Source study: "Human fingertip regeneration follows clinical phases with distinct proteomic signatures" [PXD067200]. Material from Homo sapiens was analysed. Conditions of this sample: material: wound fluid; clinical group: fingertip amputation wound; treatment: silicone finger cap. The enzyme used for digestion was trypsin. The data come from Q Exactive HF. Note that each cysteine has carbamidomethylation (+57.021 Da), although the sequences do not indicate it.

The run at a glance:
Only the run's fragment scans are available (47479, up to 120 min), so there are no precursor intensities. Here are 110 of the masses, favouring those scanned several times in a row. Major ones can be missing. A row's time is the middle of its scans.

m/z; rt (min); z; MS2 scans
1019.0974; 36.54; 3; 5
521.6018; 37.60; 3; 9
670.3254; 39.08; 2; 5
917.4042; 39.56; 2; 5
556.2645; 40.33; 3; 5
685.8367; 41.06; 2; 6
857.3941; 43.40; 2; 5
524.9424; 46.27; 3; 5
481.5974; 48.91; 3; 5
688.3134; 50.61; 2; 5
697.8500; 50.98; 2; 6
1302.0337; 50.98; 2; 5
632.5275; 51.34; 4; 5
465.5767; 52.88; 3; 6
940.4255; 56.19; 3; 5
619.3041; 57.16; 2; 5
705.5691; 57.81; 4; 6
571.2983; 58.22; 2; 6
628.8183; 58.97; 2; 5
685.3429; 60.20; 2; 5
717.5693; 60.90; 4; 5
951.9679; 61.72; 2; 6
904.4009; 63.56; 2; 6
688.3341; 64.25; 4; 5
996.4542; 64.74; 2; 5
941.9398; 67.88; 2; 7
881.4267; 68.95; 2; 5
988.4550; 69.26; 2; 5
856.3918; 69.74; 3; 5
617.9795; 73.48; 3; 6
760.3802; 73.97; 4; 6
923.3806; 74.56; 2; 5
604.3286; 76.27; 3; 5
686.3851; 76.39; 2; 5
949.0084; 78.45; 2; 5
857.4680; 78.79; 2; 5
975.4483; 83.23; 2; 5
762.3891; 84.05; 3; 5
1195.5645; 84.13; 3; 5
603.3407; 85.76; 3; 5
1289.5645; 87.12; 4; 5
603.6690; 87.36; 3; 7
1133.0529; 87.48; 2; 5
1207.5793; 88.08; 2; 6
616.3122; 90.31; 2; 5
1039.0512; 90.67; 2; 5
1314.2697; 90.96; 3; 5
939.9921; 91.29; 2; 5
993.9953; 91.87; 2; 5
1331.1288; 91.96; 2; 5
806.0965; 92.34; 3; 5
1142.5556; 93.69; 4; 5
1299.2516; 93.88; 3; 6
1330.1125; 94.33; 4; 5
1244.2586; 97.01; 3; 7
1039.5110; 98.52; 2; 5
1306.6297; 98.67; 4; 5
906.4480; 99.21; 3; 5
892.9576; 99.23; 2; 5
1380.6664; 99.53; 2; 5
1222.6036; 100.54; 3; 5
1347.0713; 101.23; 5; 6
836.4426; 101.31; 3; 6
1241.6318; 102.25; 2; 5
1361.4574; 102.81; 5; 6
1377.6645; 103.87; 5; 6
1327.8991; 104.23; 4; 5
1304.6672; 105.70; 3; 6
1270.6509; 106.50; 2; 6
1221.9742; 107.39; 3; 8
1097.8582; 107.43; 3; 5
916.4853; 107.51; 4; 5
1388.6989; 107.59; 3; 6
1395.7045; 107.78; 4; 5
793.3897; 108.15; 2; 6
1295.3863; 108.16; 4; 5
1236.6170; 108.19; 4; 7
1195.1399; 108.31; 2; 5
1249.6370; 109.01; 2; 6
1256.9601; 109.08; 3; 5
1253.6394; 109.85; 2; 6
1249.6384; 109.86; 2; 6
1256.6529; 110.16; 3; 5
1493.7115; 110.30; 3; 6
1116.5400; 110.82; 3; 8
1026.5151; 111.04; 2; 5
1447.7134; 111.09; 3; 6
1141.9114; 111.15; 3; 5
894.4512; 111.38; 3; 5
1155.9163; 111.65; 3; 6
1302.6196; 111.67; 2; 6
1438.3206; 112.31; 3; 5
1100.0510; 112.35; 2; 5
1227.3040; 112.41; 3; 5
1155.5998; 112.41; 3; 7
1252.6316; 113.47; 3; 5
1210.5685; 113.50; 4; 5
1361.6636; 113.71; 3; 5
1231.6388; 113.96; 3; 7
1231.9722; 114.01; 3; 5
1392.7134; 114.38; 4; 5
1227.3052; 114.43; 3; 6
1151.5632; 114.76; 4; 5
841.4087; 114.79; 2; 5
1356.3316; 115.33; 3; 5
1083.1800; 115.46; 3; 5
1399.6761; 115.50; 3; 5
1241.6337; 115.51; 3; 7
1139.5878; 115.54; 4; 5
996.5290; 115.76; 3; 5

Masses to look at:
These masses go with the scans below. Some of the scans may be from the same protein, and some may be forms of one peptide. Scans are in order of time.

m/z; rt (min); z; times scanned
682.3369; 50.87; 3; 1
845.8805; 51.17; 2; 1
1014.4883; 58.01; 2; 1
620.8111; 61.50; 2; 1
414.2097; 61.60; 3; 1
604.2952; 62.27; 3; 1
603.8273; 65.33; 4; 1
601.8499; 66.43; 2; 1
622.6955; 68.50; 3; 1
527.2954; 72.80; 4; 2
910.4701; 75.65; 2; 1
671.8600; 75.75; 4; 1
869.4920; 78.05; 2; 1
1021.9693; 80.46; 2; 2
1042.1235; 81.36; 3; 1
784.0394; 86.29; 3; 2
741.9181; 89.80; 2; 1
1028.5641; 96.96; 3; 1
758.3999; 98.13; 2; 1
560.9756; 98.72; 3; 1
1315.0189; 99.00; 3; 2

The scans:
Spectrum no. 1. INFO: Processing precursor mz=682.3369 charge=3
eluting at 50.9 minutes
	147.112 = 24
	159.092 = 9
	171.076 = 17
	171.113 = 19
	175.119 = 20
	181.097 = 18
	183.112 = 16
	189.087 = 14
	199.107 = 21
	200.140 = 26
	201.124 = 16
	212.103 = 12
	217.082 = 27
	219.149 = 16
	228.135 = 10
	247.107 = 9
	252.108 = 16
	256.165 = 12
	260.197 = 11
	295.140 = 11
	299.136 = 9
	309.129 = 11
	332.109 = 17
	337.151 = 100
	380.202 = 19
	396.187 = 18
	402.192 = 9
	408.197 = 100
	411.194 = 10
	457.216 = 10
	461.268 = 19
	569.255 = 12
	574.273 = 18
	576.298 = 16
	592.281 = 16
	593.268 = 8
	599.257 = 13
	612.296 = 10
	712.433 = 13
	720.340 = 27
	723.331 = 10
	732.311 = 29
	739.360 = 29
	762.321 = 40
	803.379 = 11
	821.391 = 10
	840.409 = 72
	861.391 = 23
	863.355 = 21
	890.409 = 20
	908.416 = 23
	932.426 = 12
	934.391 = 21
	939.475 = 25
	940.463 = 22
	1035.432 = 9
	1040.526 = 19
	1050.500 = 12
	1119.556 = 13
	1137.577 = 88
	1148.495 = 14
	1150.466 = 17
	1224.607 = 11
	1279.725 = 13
Peak identities: 147.112 y1 | 171.076 int. TS-H2O | 171.113 int. PT-CO | 181.097 int. PT-H2O | 183.112 int. TV-H2O | 189.087 int. TS | 199.107 int. PT | 200.140 int. NL-CO | 201.124 int. TV | 228.135 int. NL | 252.108 b2 | 260.197 y2 | 309.129 b3 | 380.202 a4 | 402.192 b8-H2O(2+) | 408.197 b4 | 411.194 b8(2+) | 461.268 y4 | 574.273 b6-H2O | 576.298 y5 | 592.281 b6 | 720.340 b7 | 739.360 y6 | 803.379 b8-H2O | 821.391 b8 | 840.409 y7 | 890.409 b9-H2O | 908.416 b9 | 939.475 y8 | 1040.526 y9 | 1119.556 y10-H2O | 1137.577 y10 | 1224.607 y11
Top candidate: HNGVPSQTSPTVTYDSNLK (99%)

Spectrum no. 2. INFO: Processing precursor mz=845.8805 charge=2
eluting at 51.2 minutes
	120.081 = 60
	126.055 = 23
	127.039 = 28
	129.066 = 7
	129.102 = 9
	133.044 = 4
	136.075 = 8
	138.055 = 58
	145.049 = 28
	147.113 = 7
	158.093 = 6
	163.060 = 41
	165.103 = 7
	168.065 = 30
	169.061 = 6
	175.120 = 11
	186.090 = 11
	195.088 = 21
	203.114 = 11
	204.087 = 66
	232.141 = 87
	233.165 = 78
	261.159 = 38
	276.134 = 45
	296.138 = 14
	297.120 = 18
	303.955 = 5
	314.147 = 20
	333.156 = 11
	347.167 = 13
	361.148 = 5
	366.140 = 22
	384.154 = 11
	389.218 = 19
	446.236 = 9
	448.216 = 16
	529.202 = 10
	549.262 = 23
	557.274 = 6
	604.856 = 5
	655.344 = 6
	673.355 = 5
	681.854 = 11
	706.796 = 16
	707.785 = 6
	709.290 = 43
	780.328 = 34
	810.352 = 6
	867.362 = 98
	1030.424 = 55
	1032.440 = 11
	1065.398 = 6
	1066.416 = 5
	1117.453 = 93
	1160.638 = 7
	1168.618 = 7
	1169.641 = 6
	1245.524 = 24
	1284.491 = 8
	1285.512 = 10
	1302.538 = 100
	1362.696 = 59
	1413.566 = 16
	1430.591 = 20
Peak identities: 120.081 immonium F | 133.044 immonium C(cam) | 136.075 immonium Y | 158.093 y1-NH3 | 175.120 y1 | 232.141 y2 | 233.165 a2 | 261.159 b2 | 276.134 int. FQ | 314.147 int. QGQ | 333.156 int. FQG | 347.167 y3 | 389.218 b3 | 446.236 b4 | 448.216 y4 | 549.262 y5 | 557.274 b5-NH3 | 706.796 y13-H2O(2+) | 709.290 y6 | 780.328 y7 | 867.362 y8 | 1030.424 y9 | 1117.453 y10 | 1245.524 y11 | 1285.512 y12-NH3 | 1302.538 y12 | 1413.566 y13-NH3 | 1430.591 y13
Top candidate: IFQGQSYSACTTDGR (99%)

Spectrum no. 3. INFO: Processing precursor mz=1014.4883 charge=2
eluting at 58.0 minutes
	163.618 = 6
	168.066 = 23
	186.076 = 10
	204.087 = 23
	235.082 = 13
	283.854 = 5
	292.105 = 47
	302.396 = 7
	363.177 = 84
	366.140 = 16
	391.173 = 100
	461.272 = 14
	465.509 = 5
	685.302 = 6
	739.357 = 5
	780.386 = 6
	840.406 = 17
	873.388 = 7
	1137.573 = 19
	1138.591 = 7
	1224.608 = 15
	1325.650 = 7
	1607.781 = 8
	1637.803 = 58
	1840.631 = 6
Relative to scan 1, the neutral mass is about 17.03 Da lighter. The peaks in common include scan 1's y4, y6, y7, y10 and y11. Moved by the same mass: scan 1's b2 to 235.082, b3 to 292.105, b4 to 391.173.
Peak identities: 235.082 b2 | 292.105 b3 | 363.177 a4 | 391.173 b4 | 461.272 y4 | 685.302 b7-H2O | 739.357 y6 | 840.406 y7 | 873.388 b9-H2O | 1137.573 y10 | 1224.608 y11 | 1325.650 y12 | 1637.803 y15
Top candidate: HN(-nh3)GVPSQTSPTVTYDSNLK (75%)

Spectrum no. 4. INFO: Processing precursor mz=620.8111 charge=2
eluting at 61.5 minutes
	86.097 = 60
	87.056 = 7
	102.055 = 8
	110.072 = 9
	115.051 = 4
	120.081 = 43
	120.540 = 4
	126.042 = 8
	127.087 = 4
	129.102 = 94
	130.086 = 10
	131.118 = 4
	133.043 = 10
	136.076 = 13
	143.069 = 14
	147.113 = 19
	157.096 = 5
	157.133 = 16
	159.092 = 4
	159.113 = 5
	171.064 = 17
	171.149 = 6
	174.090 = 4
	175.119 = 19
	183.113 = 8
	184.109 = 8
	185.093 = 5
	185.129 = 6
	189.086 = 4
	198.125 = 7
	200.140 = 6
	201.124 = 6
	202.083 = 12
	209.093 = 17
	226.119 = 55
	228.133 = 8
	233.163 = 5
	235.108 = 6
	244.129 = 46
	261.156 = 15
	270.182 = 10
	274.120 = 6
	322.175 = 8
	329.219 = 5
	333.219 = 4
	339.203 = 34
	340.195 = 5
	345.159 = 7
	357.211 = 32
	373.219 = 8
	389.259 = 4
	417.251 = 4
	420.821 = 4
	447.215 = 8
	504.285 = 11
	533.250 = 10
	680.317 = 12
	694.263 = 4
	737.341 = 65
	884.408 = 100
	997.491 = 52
Peak identities: 86.097 immonium L/I | 120.081 immonium F | 133.043 immonium C(cam) | 175.119 y1 | 226.119 b2-H2O | 244.129 b2 | 329.219 a3 | 339.203 b3-H2O | 357.211 b3 | 373.219 y3 | 504.285 b4 | 533.250 y4 | 680.317 y5 | 737.341 y6 | 884.408 y7 | 997.491 y8
Top candidate: DKLFGFCPTR (99%)

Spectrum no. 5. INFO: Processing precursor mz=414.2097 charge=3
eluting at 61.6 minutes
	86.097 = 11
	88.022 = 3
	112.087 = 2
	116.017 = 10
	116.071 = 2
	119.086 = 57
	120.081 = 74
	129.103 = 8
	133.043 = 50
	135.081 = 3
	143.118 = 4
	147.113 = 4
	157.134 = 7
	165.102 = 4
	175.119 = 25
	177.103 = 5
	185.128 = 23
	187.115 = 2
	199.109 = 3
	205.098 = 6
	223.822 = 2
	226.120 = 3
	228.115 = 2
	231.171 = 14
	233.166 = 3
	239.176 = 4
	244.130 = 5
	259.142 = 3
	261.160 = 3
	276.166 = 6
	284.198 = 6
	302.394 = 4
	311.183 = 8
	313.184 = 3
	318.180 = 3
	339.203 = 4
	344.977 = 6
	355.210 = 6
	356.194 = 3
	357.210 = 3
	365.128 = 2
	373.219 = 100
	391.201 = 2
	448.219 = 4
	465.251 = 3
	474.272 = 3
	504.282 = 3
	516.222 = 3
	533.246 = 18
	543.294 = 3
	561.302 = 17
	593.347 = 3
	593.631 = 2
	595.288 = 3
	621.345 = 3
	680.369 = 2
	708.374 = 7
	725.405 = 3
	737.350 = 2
Same neutral mass as scan 4, in a different charge state and at about the same time. The peaks in common include scan 4's b2, b3, b4, y1, y3, y4 and y6.
Peak identities: 86.097 immonium L/I | 112.087 immonium R-NH3 | 120.081 immonium F | 133.043 immonium C(cam) | 175.119 y1 | 177.103 int. FG-CO | 187.115 y3(2+) | 199.109 int. PT | 205.098 int. FG | 226.120 b2-H2O | 233.166 int. LF-CO | 244.130 b2 | 259.142 y2-NH3 | 261.160 int. LF | 276.166 y2 | 318.180 int. LFG | 339.203 b3-H2O | 355.210 y3-H2O | 356.194 y3-NH3 | 357.210 b3 | 365.128 int. GFC | 373.219 y3 | 465.251 int. LFGF | 504.282 b4 | 516.222 y4-NH3 | 533.246 y4 | 543.294 b5-H2O | 561.302 b5 | 708.374 b6 | 737.350 y6
Top candidate: DKLFGFCPTR (99%)

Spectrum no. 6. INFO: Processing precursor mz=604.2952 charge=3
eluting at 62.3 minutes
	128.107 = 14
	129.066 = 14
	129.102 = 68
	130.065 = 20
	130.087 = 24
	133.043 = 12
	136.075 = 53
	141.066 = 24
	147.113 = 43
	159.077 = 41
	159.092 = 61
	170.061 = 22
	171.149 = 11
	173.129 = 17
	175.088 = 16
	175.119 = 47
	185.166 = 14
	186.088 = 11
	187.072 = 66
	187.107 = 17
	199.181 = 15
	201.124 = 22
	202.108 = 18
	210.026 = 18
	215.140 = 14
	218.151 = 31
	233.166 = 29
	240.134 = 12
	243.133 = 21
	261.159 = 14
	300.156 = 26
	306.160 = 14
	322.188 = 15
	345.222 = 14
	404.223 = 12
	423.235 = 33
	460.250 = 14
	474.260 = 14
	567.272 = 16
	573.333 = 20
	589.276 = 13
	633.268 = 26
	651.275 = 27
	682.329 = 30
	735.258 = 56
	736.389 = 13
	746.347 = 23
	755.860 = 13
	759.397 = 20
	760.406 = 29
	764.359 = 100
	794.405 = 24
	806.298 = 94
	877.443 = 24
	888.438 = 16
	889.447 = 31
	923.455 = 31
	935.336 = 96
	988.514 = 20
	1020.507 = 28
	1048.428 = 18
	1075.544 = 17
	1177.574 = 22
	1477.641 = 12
Peak identities: 129.102 y1-H2O | 130.087 y1-NH3 | 147.113 y1 | 159.077 a2 | 159.092 immonium W | 187.072 b2 | 201.124 y2-NH3 | 218.151 y2 | 300.156 b3 | 322.188 y6-H2O(2+) | 474.260 y9(2+) | 682.329 y12(2+) | 755.860 y13(2+) | 1048.428 b9 | 1177.574 y11
Top candidate: GELFWDDGQTKDTVAK via the M+1 peak (99%)

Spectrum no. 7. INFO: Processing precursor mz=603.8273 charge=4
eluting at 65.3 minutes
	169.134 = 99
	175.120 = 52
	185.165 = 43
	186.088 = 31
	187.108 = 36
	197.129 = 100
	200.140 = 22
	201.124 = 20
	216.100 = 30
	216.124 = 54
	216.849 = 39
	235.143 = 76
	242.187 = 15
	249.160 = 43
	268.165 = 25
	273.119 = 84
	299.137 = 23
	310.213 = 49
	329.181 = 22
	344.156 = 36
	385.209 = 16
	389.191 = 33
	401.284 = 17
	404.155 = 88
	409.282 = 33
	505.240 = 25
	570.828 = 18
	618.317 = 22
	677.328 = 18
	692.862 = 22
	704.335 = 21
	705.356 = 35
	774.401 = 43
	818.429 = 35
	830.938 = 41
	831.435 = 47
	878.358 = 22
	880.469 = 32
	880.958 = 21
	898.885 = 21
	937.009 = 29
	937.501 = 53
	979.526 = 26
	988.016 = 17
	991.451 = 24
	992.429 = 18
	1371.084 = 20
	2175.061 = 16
Peak identities: 175.120 y1 | 268.165 int. APV | 273.119 b3 | 310.213 int. PVL | 344.156 b4 | 385.209 y7(2+) | 409.282 int. PVLV | 570.828 y10(2+) | 692.862 y12(2+) | 774.401 y13(2+) | 830.938 y14(2+) | 831.435 y14(2+) M+1 | 880.469 y15(2+) | 937.009 y16(2+)
Top candidate: SGQAPVLVIYEDSKRPSGIPE(me)R (25%); alternatively SGQAPVLVIYEDSKR(me)PSGIPER (5%)

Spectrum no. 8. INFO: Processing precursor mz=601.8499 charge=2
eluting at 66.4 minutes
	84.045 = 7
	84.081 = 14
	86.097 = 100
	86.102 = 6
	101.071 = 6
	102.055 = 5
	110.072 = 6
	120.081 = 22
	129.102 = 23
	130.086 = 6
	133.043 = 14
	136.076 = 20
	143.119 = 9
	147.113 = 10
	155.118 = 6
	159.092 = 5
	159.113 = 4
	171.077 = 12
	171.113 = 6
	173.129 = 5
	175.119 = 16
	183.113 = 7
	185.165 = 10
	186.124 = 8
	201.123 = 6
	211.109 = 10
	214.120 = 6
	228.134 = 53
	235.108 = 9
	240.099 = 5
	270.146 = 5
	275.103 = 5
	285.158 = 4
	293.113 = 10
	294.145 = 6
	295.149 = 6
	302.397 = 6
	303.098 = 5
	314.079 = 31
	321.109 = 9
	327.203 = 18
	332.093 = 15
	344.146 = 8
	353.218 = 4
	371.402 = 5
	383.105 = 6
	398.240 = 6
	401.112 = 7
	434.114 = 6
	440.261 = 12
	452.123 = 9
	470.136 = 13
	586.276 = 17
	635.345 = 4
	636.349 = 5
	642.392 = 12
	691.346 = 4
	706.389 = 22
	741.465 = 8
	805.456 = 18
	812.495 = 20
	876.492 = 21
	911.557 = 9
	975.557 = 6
Peak identities: 86.097 immonium L/I | 175.119 y1 | 211.109 b2-NH3 | 228.134 b2 | 285.158 int. NVA | 327.203 b3 | 398.240 b4 | 635.345 y5 | 642.392 y6-CH4SO | 706.389 y6 | 805.456 y7 | 812.495 y8-CH4SO | 876.492 y8 | 975.557 y9
Top candidate: INVAVAM(ox)LTVR (99%)

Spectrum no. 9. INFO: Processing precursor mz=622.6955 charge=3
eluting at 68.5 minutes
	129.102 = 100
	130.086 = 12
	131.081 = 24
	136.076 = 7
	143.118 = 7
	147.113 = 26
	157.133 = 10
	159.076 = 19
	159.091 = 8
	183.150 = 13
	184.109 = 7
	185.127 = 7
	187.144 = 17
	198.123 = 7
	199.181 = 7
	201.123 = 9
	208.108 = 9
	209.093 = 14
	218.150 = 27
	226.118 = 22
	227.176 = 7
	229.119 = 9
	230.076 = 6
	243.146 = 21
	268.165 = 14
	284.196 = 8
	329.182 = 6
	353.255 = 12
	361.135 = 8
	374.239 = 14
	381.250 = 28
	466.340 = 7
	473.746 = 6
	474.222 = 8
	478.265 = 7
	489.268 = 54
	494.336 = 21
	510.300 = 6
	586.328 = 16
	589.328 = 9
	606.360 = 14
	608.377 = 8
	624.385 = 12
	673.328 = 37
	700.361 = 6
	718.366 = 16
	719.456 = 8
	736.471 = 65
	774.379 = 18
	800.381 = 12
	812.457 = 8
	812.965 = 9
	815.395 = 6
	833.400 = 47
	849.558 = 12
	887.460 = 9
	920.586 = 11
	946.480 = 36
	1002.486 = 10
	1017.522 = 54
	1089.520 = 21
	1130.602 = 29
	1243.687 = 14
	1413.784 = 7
Peak identities: 129.102 y1-H2O | 130.086 y1-NH3 | 147.113 y1 | 157.133 int. IA-CO | 185.127 int. IA | 199.181 int. LI-CO | 201.123 y2-NH3 | 218.150 y2 | 226.118 b2-NH3 | 227.176 int. LI | 229.119 int. LD | 243.146 b2 | 268.165 int. PLG | 284.196 int. LGL | 329.182 y3-H2O | 381.250 int. PLGL | 473.746 y8(2+) | 494.336 int. PLGLI | 510.300 b5 | 589.328 y5 | 606.360 b6-NH3 | 700.361 y6-H2O | 718.366 y6 | 719.456 b7-NH3 | 736.471 b7 | 812.457 y15(2+) | 812.965 y15(2+) M+1 | 815.395 y7-H2O | 833.400 y7 | 849.558 b8 | 920.586 b9 | 946.480 y8 | 1017.522 y9 | 1130.602 y10 | 1243.687 y11 | 1413.784 y13
Top candidate: KNPLGLIIALDENKEAK (99%)

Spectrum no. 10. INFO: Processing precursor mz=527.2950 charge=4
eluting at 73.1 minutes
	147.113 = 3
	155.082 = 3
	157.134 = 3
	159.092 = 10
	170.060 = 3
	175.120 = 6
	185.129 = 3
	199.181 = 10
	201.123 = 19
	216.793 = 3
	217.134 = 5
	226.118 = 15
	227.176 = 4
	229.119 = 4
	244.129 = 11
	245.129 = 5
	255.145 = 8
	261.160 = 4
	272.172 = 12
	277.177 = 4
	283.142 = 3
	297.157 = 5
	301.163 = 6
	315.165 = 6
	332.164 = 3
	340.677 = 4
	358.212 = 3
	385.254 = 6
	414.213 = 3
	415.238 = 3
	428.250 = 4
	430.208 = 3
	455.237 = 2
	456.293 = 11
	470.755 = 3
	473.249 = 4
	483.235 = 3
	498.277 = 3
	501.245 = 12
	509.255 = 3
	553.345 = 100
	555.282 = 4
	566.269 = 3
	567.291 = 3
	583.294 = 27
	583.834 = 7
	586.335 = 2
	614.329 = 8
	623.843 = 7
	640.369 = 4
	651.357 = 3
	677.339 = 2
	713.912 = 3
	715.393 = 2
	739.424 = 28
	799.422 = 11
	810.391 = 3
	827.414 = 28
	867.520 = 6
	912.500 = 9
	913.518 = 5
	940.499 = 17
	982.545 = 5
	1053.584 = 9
Peak identities: 155.082 int. GP | 157.134 int. IA-CO | 159.092 immonium W | 175.120 y1 | 185.129 int. IA | 199.181 int. LI-CO | 217.134 int. PF-CO | 226.118 int. PQ | 227.176 int. LI | 244.129 int. DK | 245.129 int. PF | 255.145 y2-NH3 | 261.160 int. FL | 272.172 y2 | 277.177 y5(2+) | 283.142 b6-H2O(2+) | 301.163 b3 | 315.165 int. ADK | 332.164 b7-NH3(2+) | 340.677 b7(2+) | 358.212 int. PFL | 385.254 y3 | 414.213 b8(2+) | 428.250 int. IADK | 430.208 int. DKW | 456.293 y4 | 470.755 b9(2+) | 501.245 int. ADKW | 553.345 y5 | 566.269 b6-NH3 | 583.294 b6 | 583.834 y10(2+) | 713.912 y12(2+) | 739.424 y6 | 799.422 a8 | 810.391 b8-NH3 | 827.414 b8 | 867.520 y7 | 912.500 a9 | 940.499 b9 | 982.545 y8 | 1053.584 b10
Top candidate: GSRPQGPFLIADKWPALPR (99%)

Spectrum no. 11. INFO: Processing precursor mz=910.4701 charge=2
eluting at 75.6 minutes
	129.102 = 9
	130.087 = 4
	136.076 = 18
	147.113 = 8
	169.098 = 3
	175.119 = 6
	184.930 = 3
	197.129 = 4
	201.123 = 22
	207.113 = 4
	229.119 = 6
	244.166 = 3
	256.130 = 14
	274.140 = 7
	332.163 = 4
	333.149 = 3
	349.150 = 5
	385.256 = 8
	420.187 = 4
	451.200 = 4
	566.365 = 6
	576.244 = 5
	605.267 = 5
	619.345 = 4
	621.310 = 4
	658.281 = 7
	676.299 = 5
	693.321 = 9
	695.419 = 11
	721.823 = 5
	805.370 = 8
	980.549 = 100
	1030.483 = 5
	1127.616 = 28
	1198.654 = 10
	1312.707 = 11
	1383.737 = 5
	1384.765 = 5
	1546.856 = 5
Peak identities: 136.076 immonium Y | 175.119 y1 | 197.129 int. PV | 256.130 b3-H2O | 274.140 b3 | 332.163 int. FPS | 349.150 int. YAN | 385.256 y3 | 420.187 int. YANA | 676.299 b7-NH3 | 693.321 b7 | 695.419 y6 | 980.549 y9 | 1127.616 y10 | 1198.654 y11 | 1312.707 y12 | 1383.737 y13
Top candidate: SSVYANAFPSTPVNPLR (99%)

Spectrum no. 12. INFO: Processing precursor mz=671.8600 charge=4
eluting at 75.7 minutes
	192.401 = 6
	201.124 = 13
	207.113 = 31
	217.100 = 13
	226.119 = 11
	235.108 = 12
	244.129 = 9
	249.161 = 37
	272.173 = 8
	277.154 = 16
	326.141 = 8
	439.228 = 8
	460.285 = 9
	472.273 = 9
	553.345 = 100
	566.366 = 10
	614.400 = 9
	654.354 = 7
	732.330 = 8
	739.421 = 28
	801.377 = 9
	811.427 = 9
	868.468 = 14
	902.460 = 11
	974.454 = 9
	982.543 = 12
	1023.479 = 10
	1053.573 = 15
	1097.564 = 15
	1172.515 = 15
Peak identities: 207.113 a2 | 217.100 b2-H2O | 235.108 b2 | 244.129 int. DK | 272.173 y2 | 553.345 y5 | 739.421 y6 | 982.543 y8 | 1053.573 y9
Top candidate: FSEGRGSRPQ(deam)GPFLIADKWPALPR via the M+1 peak (65%); alternatively FSEGRGSRPQGPFLIADKWPALPR via the M+2 peak (25%)

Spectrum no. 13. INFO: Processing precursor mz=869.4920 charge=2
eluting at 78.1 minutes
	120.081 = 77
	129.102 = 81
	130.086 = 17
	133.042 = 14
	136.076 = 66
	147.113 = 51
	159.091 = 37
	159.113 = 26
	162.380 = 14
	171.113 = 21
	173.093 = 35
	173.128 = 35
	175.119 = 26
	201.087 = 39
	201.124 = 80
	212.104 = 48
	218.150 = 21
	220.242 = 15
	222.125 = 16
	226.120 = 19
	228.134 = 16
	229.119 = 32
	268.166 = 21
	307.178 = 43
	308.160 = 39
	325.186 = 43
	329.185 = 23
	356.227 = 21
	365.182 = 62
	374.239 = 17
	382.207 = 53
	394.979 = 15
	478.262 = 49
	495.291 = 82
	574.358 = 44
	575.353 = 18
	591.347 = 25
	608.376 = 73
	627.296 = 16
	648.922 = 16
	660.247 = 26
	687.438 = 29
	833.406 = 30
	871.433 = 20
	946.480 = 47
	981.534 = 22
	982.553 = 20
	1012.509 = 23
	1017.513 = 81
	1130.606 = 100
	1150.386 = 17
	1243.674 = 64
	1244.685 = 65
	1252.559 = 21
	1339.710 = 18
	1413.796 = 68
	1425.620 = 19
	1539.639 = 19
Against scan 9, the neutral mass is about 128.10 Da lighter. Recurring here: that scan's y1, y2, y7, y8, y9, y10, y11 and y13. Shifted by that mass: that scan's b5 to 382.207 (b4 here), b7 to 608.376 (b6 here).
Peak identities: 129.102 y1-H2O | 130.086 y1-NH3 | 147.113 y1 | 171.113 int. LG | 173.093 int. EA-CO | 201.087 int. EA | 201.124 y2-NH3 | 212.104 b2 | 218.150 y2 | 229.119 int. LD | 268.166 int. PLG | 307.178 b3-H2O | 308.160 b3-NH3 | 325.186 b3 | 329.185 y3-H2O | 365.182 b4-NH3 | 382.207 b4 | 478.262 b5-NH3 | 495.291 b5 | 591.347 b6-NH3 | 608.376 b6 | 833.406 y7 | 946.480 y8 | 1017.513 y9 | 1130.606 y10 | 1243.674 y11 | 1244.685 y11 M+1 | 1413.796 y13
Top candidate: NPLGLIIALDENKEAK (99%)

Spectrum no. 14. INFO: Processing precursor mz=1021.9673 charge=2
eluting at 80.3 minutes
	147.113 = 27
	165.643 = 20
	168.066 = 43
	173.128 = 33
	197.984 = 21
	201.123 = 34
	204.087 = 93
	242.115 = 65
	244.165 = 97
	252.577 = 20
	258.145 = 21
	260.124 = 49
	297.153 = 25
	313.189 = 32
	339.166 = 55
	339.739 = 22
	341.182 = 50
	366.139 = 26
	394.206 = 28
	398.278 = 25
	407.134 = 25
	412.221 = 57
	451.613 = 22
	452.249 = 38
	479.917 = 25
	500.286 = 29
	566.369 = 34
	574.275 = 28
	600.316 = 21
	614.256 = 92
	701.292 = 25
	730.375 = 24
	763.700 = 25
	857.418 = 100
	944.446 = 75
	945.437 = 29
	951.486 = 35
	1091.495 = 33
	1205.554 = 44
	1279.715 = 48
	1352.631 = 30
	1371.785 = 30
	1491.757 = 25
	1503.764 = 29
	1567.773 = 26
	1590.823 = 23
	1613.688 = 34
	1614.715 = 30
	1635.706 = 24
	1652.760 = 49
Peak identities: 147.113 y1 | 242.115 b3-H2O | 244.165 y2 | 258.145 int. GTV | 260.124 b3 | 341.182 b4-H2O | 412.221 b5-H2O | 574.275 y5 | 614.256 int. PWTND | 857.418 y7 | 944.446 y8 | 1091.495 y9 | 1205.554 y10 | 1352.631 y11 | 1613.688 y13
Top candidate: TGTVACTFNFSPWTNDPK (99%)

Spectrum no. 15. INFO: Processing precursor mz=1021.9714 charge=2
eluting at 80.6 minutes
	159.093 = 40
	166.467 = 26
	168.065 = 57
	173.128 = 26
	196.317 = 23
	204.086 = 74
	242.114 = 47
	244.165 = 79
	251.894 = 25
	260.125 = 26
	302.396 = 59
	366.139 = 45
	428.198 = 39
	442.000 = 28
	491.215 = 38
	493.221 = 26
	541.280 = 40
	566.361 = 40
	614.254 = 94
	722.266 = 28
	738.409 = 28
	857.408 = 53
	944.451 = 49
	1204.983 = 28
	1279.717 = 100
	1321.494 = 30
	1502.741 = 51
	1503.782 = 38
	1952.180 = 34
Same precursor as scan 14 and at about the same time. Recurring here: that scan's b3, y2, y7 and y8.
Peak identities: 159.093 immonium W | 242.114 b3-H2O | 244.165 y2 | 260.125 b3 | 614.254 int. PWTND | 857.408 y7 | 944.451 y8
Top candidate: TGTVACTFNFSPWTNDPK (60%)

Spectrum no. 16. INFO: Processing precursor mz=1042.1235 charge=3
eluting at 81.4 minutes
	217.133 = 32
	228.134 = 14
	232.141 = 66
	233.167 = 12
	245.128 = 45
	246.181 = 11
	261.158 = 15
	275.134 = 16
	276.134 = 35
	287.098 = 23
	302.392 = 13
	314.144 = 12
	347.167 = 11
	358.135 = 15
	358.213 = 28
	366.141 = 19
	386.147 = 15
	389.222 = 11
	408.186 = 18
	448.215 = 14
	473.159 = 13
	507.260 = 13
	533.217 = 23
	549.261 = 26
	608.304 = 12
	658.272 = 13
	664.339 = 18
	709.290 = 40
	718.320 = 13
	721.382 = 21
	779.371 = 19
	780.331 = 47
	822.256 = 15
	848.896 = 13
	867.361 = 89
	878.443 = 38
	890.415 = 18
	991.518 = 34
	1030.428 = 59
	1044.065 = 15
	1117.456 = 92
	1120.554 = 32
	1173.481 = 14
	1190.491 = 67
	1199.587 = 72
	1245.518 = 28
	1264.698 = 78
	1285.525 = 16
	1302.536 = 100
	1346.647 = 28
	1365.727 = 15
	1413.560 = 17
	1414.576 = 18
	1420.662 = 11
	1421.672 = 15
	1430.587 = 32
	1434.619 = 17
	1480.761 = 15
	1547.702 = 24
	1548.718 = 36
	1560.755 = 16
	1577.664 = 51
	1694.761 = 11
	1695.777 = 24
Compared with scan 2, this peptide measures about 1433.60 Da heavier. The peaks in common include scan 2's y6, y7, y8, y9, y10, y11, y12 and y13. Moved by the same mass: scan 2's b2 to 1694.761 (b15 here).
Peak identities: 217.133 int. FP-CO | 232.141 y2 | 245.128 int. FP | 261.158 int. FI | 275.134 y5(2+) | 276.134 int. QF | 287.098 b3 | 314.144 int. QGQ | 347.167 y3 | 358.135 b4 | 358.213 int. PFI | 386.147 int. PCQ | 448.215 y4 | 473.159 b5 | 533.217 int. PCQF | 549.261 y5 | 658.272 b7 | 709.290 y6 | 780.331 y7 | 867.361 y8 | 1030.428 y9 | 1117.456 y10 | 1190.491 b11 | 1245.518 y11 | 1285.525 y12-NH3 | 1302.536 y12 | 1413.560 y13-NH3 | 1430.587 y13 | 1434.619 b13 | 1547.702 b14 | 1548.718 b14 M+1 | 1577.664 y14 | 1694.761 b15
Top candidate: DGNADGKPCQFPFIFQGQSYSACTTDGR (99%)

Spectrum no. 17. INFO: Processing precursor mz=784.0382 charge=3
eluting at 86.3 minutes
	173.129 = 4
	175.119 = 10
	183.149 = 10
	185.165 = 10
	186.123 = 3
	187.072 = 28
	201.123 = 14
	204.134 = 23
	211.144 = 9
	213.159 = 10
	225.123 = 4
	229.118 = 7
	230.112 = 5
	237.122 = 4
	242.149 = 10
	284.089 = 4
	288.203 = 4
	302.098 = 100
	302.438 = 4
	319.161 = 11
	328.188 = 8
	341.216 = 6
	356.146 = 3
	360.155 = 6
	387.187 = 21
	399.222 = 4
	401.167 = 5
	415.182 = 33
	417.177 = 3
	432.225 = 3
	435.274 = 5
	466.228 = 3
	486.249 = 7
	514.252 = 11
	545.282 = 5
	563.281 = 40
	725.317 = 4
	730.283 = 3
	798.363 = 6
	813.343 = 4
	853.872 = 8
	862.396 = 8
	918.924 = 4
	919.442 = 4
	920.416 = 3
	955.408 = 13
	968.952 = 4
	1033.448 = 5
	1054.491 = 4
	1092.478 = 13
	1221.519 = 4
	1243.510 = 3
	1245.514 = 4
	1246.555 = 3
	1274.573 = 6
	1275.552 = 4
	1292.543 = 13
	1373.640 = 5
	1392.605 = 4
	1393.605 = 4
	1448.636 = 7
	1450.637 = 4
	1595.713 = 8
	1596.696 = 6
Peak identities: 185.165 int. IV-CO | 186.123 y2-H2O | 187.072 b2 | 201.123 int. DI-CO | 204.134 y2 | 213.159 int. IV | 229.118 int. DI | 242.149 int. IQ | 284.089 b3-H2O | 302.098 b3 | 319.161 y3 | 328.188 int. DIV | 341.216 int. VIQ | 360.155 int. PFD | 387.187 a4 | 399.222 int. ADIV | 415.182 b4 | 417.177 int. PFDG | 432.225 int. QFGV | 466.228 y4 | 514.252 b5 | 545.282 y5-H2O | 563.281 y5 | 798.363 y15(2+) | 853.872 y16-NH3(2+) | 862.396 y16(2+) | 918.924 y17(2+) | 955.408 y9 | 1092.478 y10 | 1221.519 y11 | 1292.543 y12 | 1448.636 y14 | 1595.713 y15
Top candidate: DADIVIQFGVAEHGDGYPFDGK (99%)

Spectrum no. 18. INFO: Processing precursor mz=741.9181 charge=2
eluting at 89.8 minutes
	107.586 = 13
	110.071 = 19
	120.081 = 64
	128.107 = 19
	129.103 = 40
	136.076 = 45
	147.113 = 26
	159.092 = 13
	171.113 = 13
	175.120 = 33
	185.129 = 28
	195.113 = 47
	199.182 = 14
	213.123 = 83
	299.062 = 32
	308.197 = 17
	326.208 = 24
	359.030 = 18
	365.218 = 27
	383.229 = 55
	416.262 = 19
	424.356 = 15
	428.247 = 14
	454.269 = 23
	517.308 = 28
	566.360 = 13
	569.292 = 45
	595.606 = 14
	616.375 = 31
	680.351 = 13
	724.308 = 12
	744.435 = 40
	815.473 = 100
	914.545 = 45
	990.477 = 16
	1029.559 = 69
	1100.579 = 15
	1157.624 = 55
Peak identities: 128.107 a1 | 171.113 int. GL | 175.120 y1 | 185.129 a2 | 195.113 b2-H2O | 213.123 b2 | 308.197 b3-H2O | 326.208 b3 | 365.218 b4-H2O | 383.229 b4 | 416.262 y4 | 454.269 b5 | 517.308 y5 | 569.292 b6 | 616.375 y6 | 744.435 y7 | 815.473 y8 | 914.545 y9 | 1029.559 y10 | 1157.624 y12
Top candidate: (ac)-LGLGADVAQVTGALR (90%)

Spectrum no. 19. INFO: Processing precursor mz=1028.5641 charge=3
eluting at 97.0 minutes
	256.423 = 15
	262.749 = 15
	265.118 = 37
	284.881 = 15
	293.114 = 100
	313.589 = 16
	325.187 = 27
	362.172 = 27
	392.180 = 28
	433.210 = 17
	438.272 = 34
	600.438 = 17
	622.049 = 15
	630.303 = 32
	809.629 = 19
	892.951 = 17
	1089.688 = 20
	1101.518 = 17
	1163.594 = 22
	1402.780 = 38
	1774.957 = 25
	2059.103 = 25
Peak identities: 265.118 a2 | 293.114 b2 | 325.187 int. PLN | 392.180 b3 | 438.272 int. PLNI | 600.438 y5 | 1402.780 y12 | 1774.957 y16
Top candidate: YEVPVPLNIPSVPSSTPEGQLYDVLIKK via the M+1 peak (60%)

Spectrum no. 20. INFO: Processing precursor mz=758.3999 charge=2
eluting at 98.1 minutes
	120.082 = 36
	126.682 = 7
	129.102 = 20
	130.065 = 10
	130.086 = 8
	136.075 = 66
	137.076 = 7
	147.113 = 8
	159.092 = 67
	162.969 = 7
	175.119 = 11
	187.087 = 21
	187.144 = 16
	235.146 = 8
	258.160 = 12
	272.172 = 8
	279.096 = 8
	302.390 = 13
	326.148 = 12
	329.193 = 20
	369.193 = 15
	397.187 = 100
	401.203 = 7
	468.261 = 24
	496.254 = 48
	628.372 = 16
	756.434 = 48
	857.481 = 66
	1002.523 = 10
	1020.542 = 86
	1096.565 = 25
Peak identities: 136.075 immonium Y | 159.092 immonium W | 175.119 y1 | 272.172 y2 | 329.193 y3 | 369.193 a3 | 397.187 b3 | 468.261 a4 | 496.254 b4 | 628.372 y6 | 756.434 y8 | 857.481 y9 | 1002.523 y10-H2O | 1020.542 y10
Top candidate: (pyro)-QVWVYTGASVLGPR (99%)

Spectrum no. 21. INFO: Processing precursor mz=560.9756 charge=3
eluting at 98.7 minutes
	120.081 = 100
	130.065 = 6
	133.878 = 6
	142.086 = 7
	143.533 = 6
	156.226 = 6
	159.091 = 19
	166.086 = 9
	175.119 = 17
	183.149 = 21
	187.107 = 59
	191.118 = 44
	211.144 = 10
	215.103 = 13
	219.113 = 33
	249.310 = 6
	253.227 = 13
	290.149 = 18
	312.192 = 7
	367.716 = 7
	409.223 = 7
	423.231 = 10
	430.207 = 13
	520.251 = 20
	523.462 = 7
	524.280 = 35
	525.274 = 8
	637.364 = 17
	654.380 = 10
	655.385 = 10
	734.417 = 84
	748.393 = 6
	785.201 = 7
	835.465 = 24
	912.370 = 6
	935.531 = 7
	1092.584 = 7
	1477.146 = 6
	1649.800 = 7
Peak identities: 120.081 immonium F | 159.091 immonium W | 175.119 y1 | 183.149 int. PL-CO | 191.118 a2 | 211.144 int. PL | 219.113 b2 | 290.149 b3 | 312.192 int. TPL | 367.716 y6(2+) | 423.231 y3 | 524.280 y4 | 637.364 y5 | 734.417 y6 | 835.465 y7
Top candidate: AFALWSAVTPLTFTR (99%)

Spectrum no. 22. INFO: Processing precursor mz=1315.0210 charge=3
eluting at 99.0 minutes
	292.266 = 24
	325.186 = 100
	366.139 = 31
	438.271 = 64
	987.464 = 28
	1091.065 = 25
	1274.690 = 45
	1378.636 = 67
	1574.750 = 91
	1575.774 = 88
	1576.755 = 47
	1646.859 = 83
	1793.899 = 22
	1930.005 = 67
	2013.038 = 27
Peak identities: 325.186 int. PLN | 438.271 int. PLNI | 987.464 b8 | 1274.690 y11 | 1378.636 b11 | 1574.750 b13 | 1646.859 y15 | 1930.005 y18
Top candidate: IYDPNNNRYEVPVPLNIPSVPSSTPEGQLYDVLIK via the M+2 peak (60%)

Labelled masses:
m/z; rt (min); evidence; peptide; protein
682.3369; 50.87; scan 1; HNGVPSQTSPTVTYDSNLK; MGAM
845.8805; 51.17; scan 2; IFQGQSYSACTTDGR; MMP9
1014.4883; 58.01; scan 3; HN(-nh3)GVPSQTSPTVTYDSNLK (uncertain); MGAM, if the peptide is right
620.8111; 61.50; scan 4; DKLFGFCPTR; MMP9
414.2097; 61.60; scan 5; DKLFGFCPTR; MMP9
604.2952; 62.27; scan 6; GELFWDDGQTKDTVAK via the M+1 peak; MGAM
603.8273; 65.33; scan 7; SGQAPVLVIYEDSKRPSGIPE(me)R (only a guess); IGLV3-10, if the peptide is right
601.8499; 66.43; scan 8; INVAVAM(ox)LTVR; FPR1
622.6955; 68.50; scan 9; KNPLGLIIALDENKEAK; MGAM
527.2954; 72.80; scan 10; GSRPQGPFLIADKWPALPR; MMP9
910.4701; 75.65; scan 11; SSVYANAFPSTPVNPLR; MGAM
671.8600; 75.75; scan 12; FSEGRGSRPQ(deam)GPFLIADKWPALPR via the M+1 peak (uncertain); MMP9
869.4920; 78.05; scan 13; NPLGLIIALDENKEAK; MGAM
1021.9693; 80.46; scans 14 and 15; TGTVACTFNFSPWTNDPK; FPR1
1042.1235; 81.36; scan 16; DGNADGKPCQFPFIFQGQSYSACTTDGR; MMP9
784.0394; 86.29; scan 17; DADIVIQFGVAEHGDGYPFDGK; MMP9
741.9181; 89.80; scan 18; (ac)-LGLGADVAQVTGALR; MMP9
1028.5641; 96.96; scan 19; YEVPVPLNIPSVPSSTPEGQLYDVLIKK via the M+1 peak (uncertain); MGAM, if the peptide is right
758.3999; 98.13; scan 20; (pyro)-QVWVYTGASVLGPR; MMP9
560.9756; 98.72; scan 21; AFALWSAVTPLTFTR; MMP9
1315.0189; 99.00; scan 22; IYDPNNNRYEVPVPLNIPSVPSSTPEGQLYDVLIK via the M+2 peak (uncertain); MGAM, if the peptide is right

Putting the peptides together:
- Scans 1, 6, 9, 11 and 13: 5 peptides of Maltase-glucoamylase (MGAM, O43451). These scans cover residues 835-851, 917-935, 1023-1039 and 1748-1763 of its 2753 residues. Scans 3, 19 and 22 may belong here too.
- Scans 2, 4, 5, 10, 12, 16, 17, 18, 20 and 21: 9 peptides of Matrix metalloproteinase-9 (MMP9, P14780). These scans cover residues 144-158, 163-184, 280-307, 323-332, 542-565, 586-599 and 604-618 of its 707 residues.
- Scans 8 and 14: 2 peptides of fMet-Leu-Phe receptor (FPR1, P21462). These scans cover residues 171-188 and 191-201 of its 350 residues. Scan 15 may belong here too.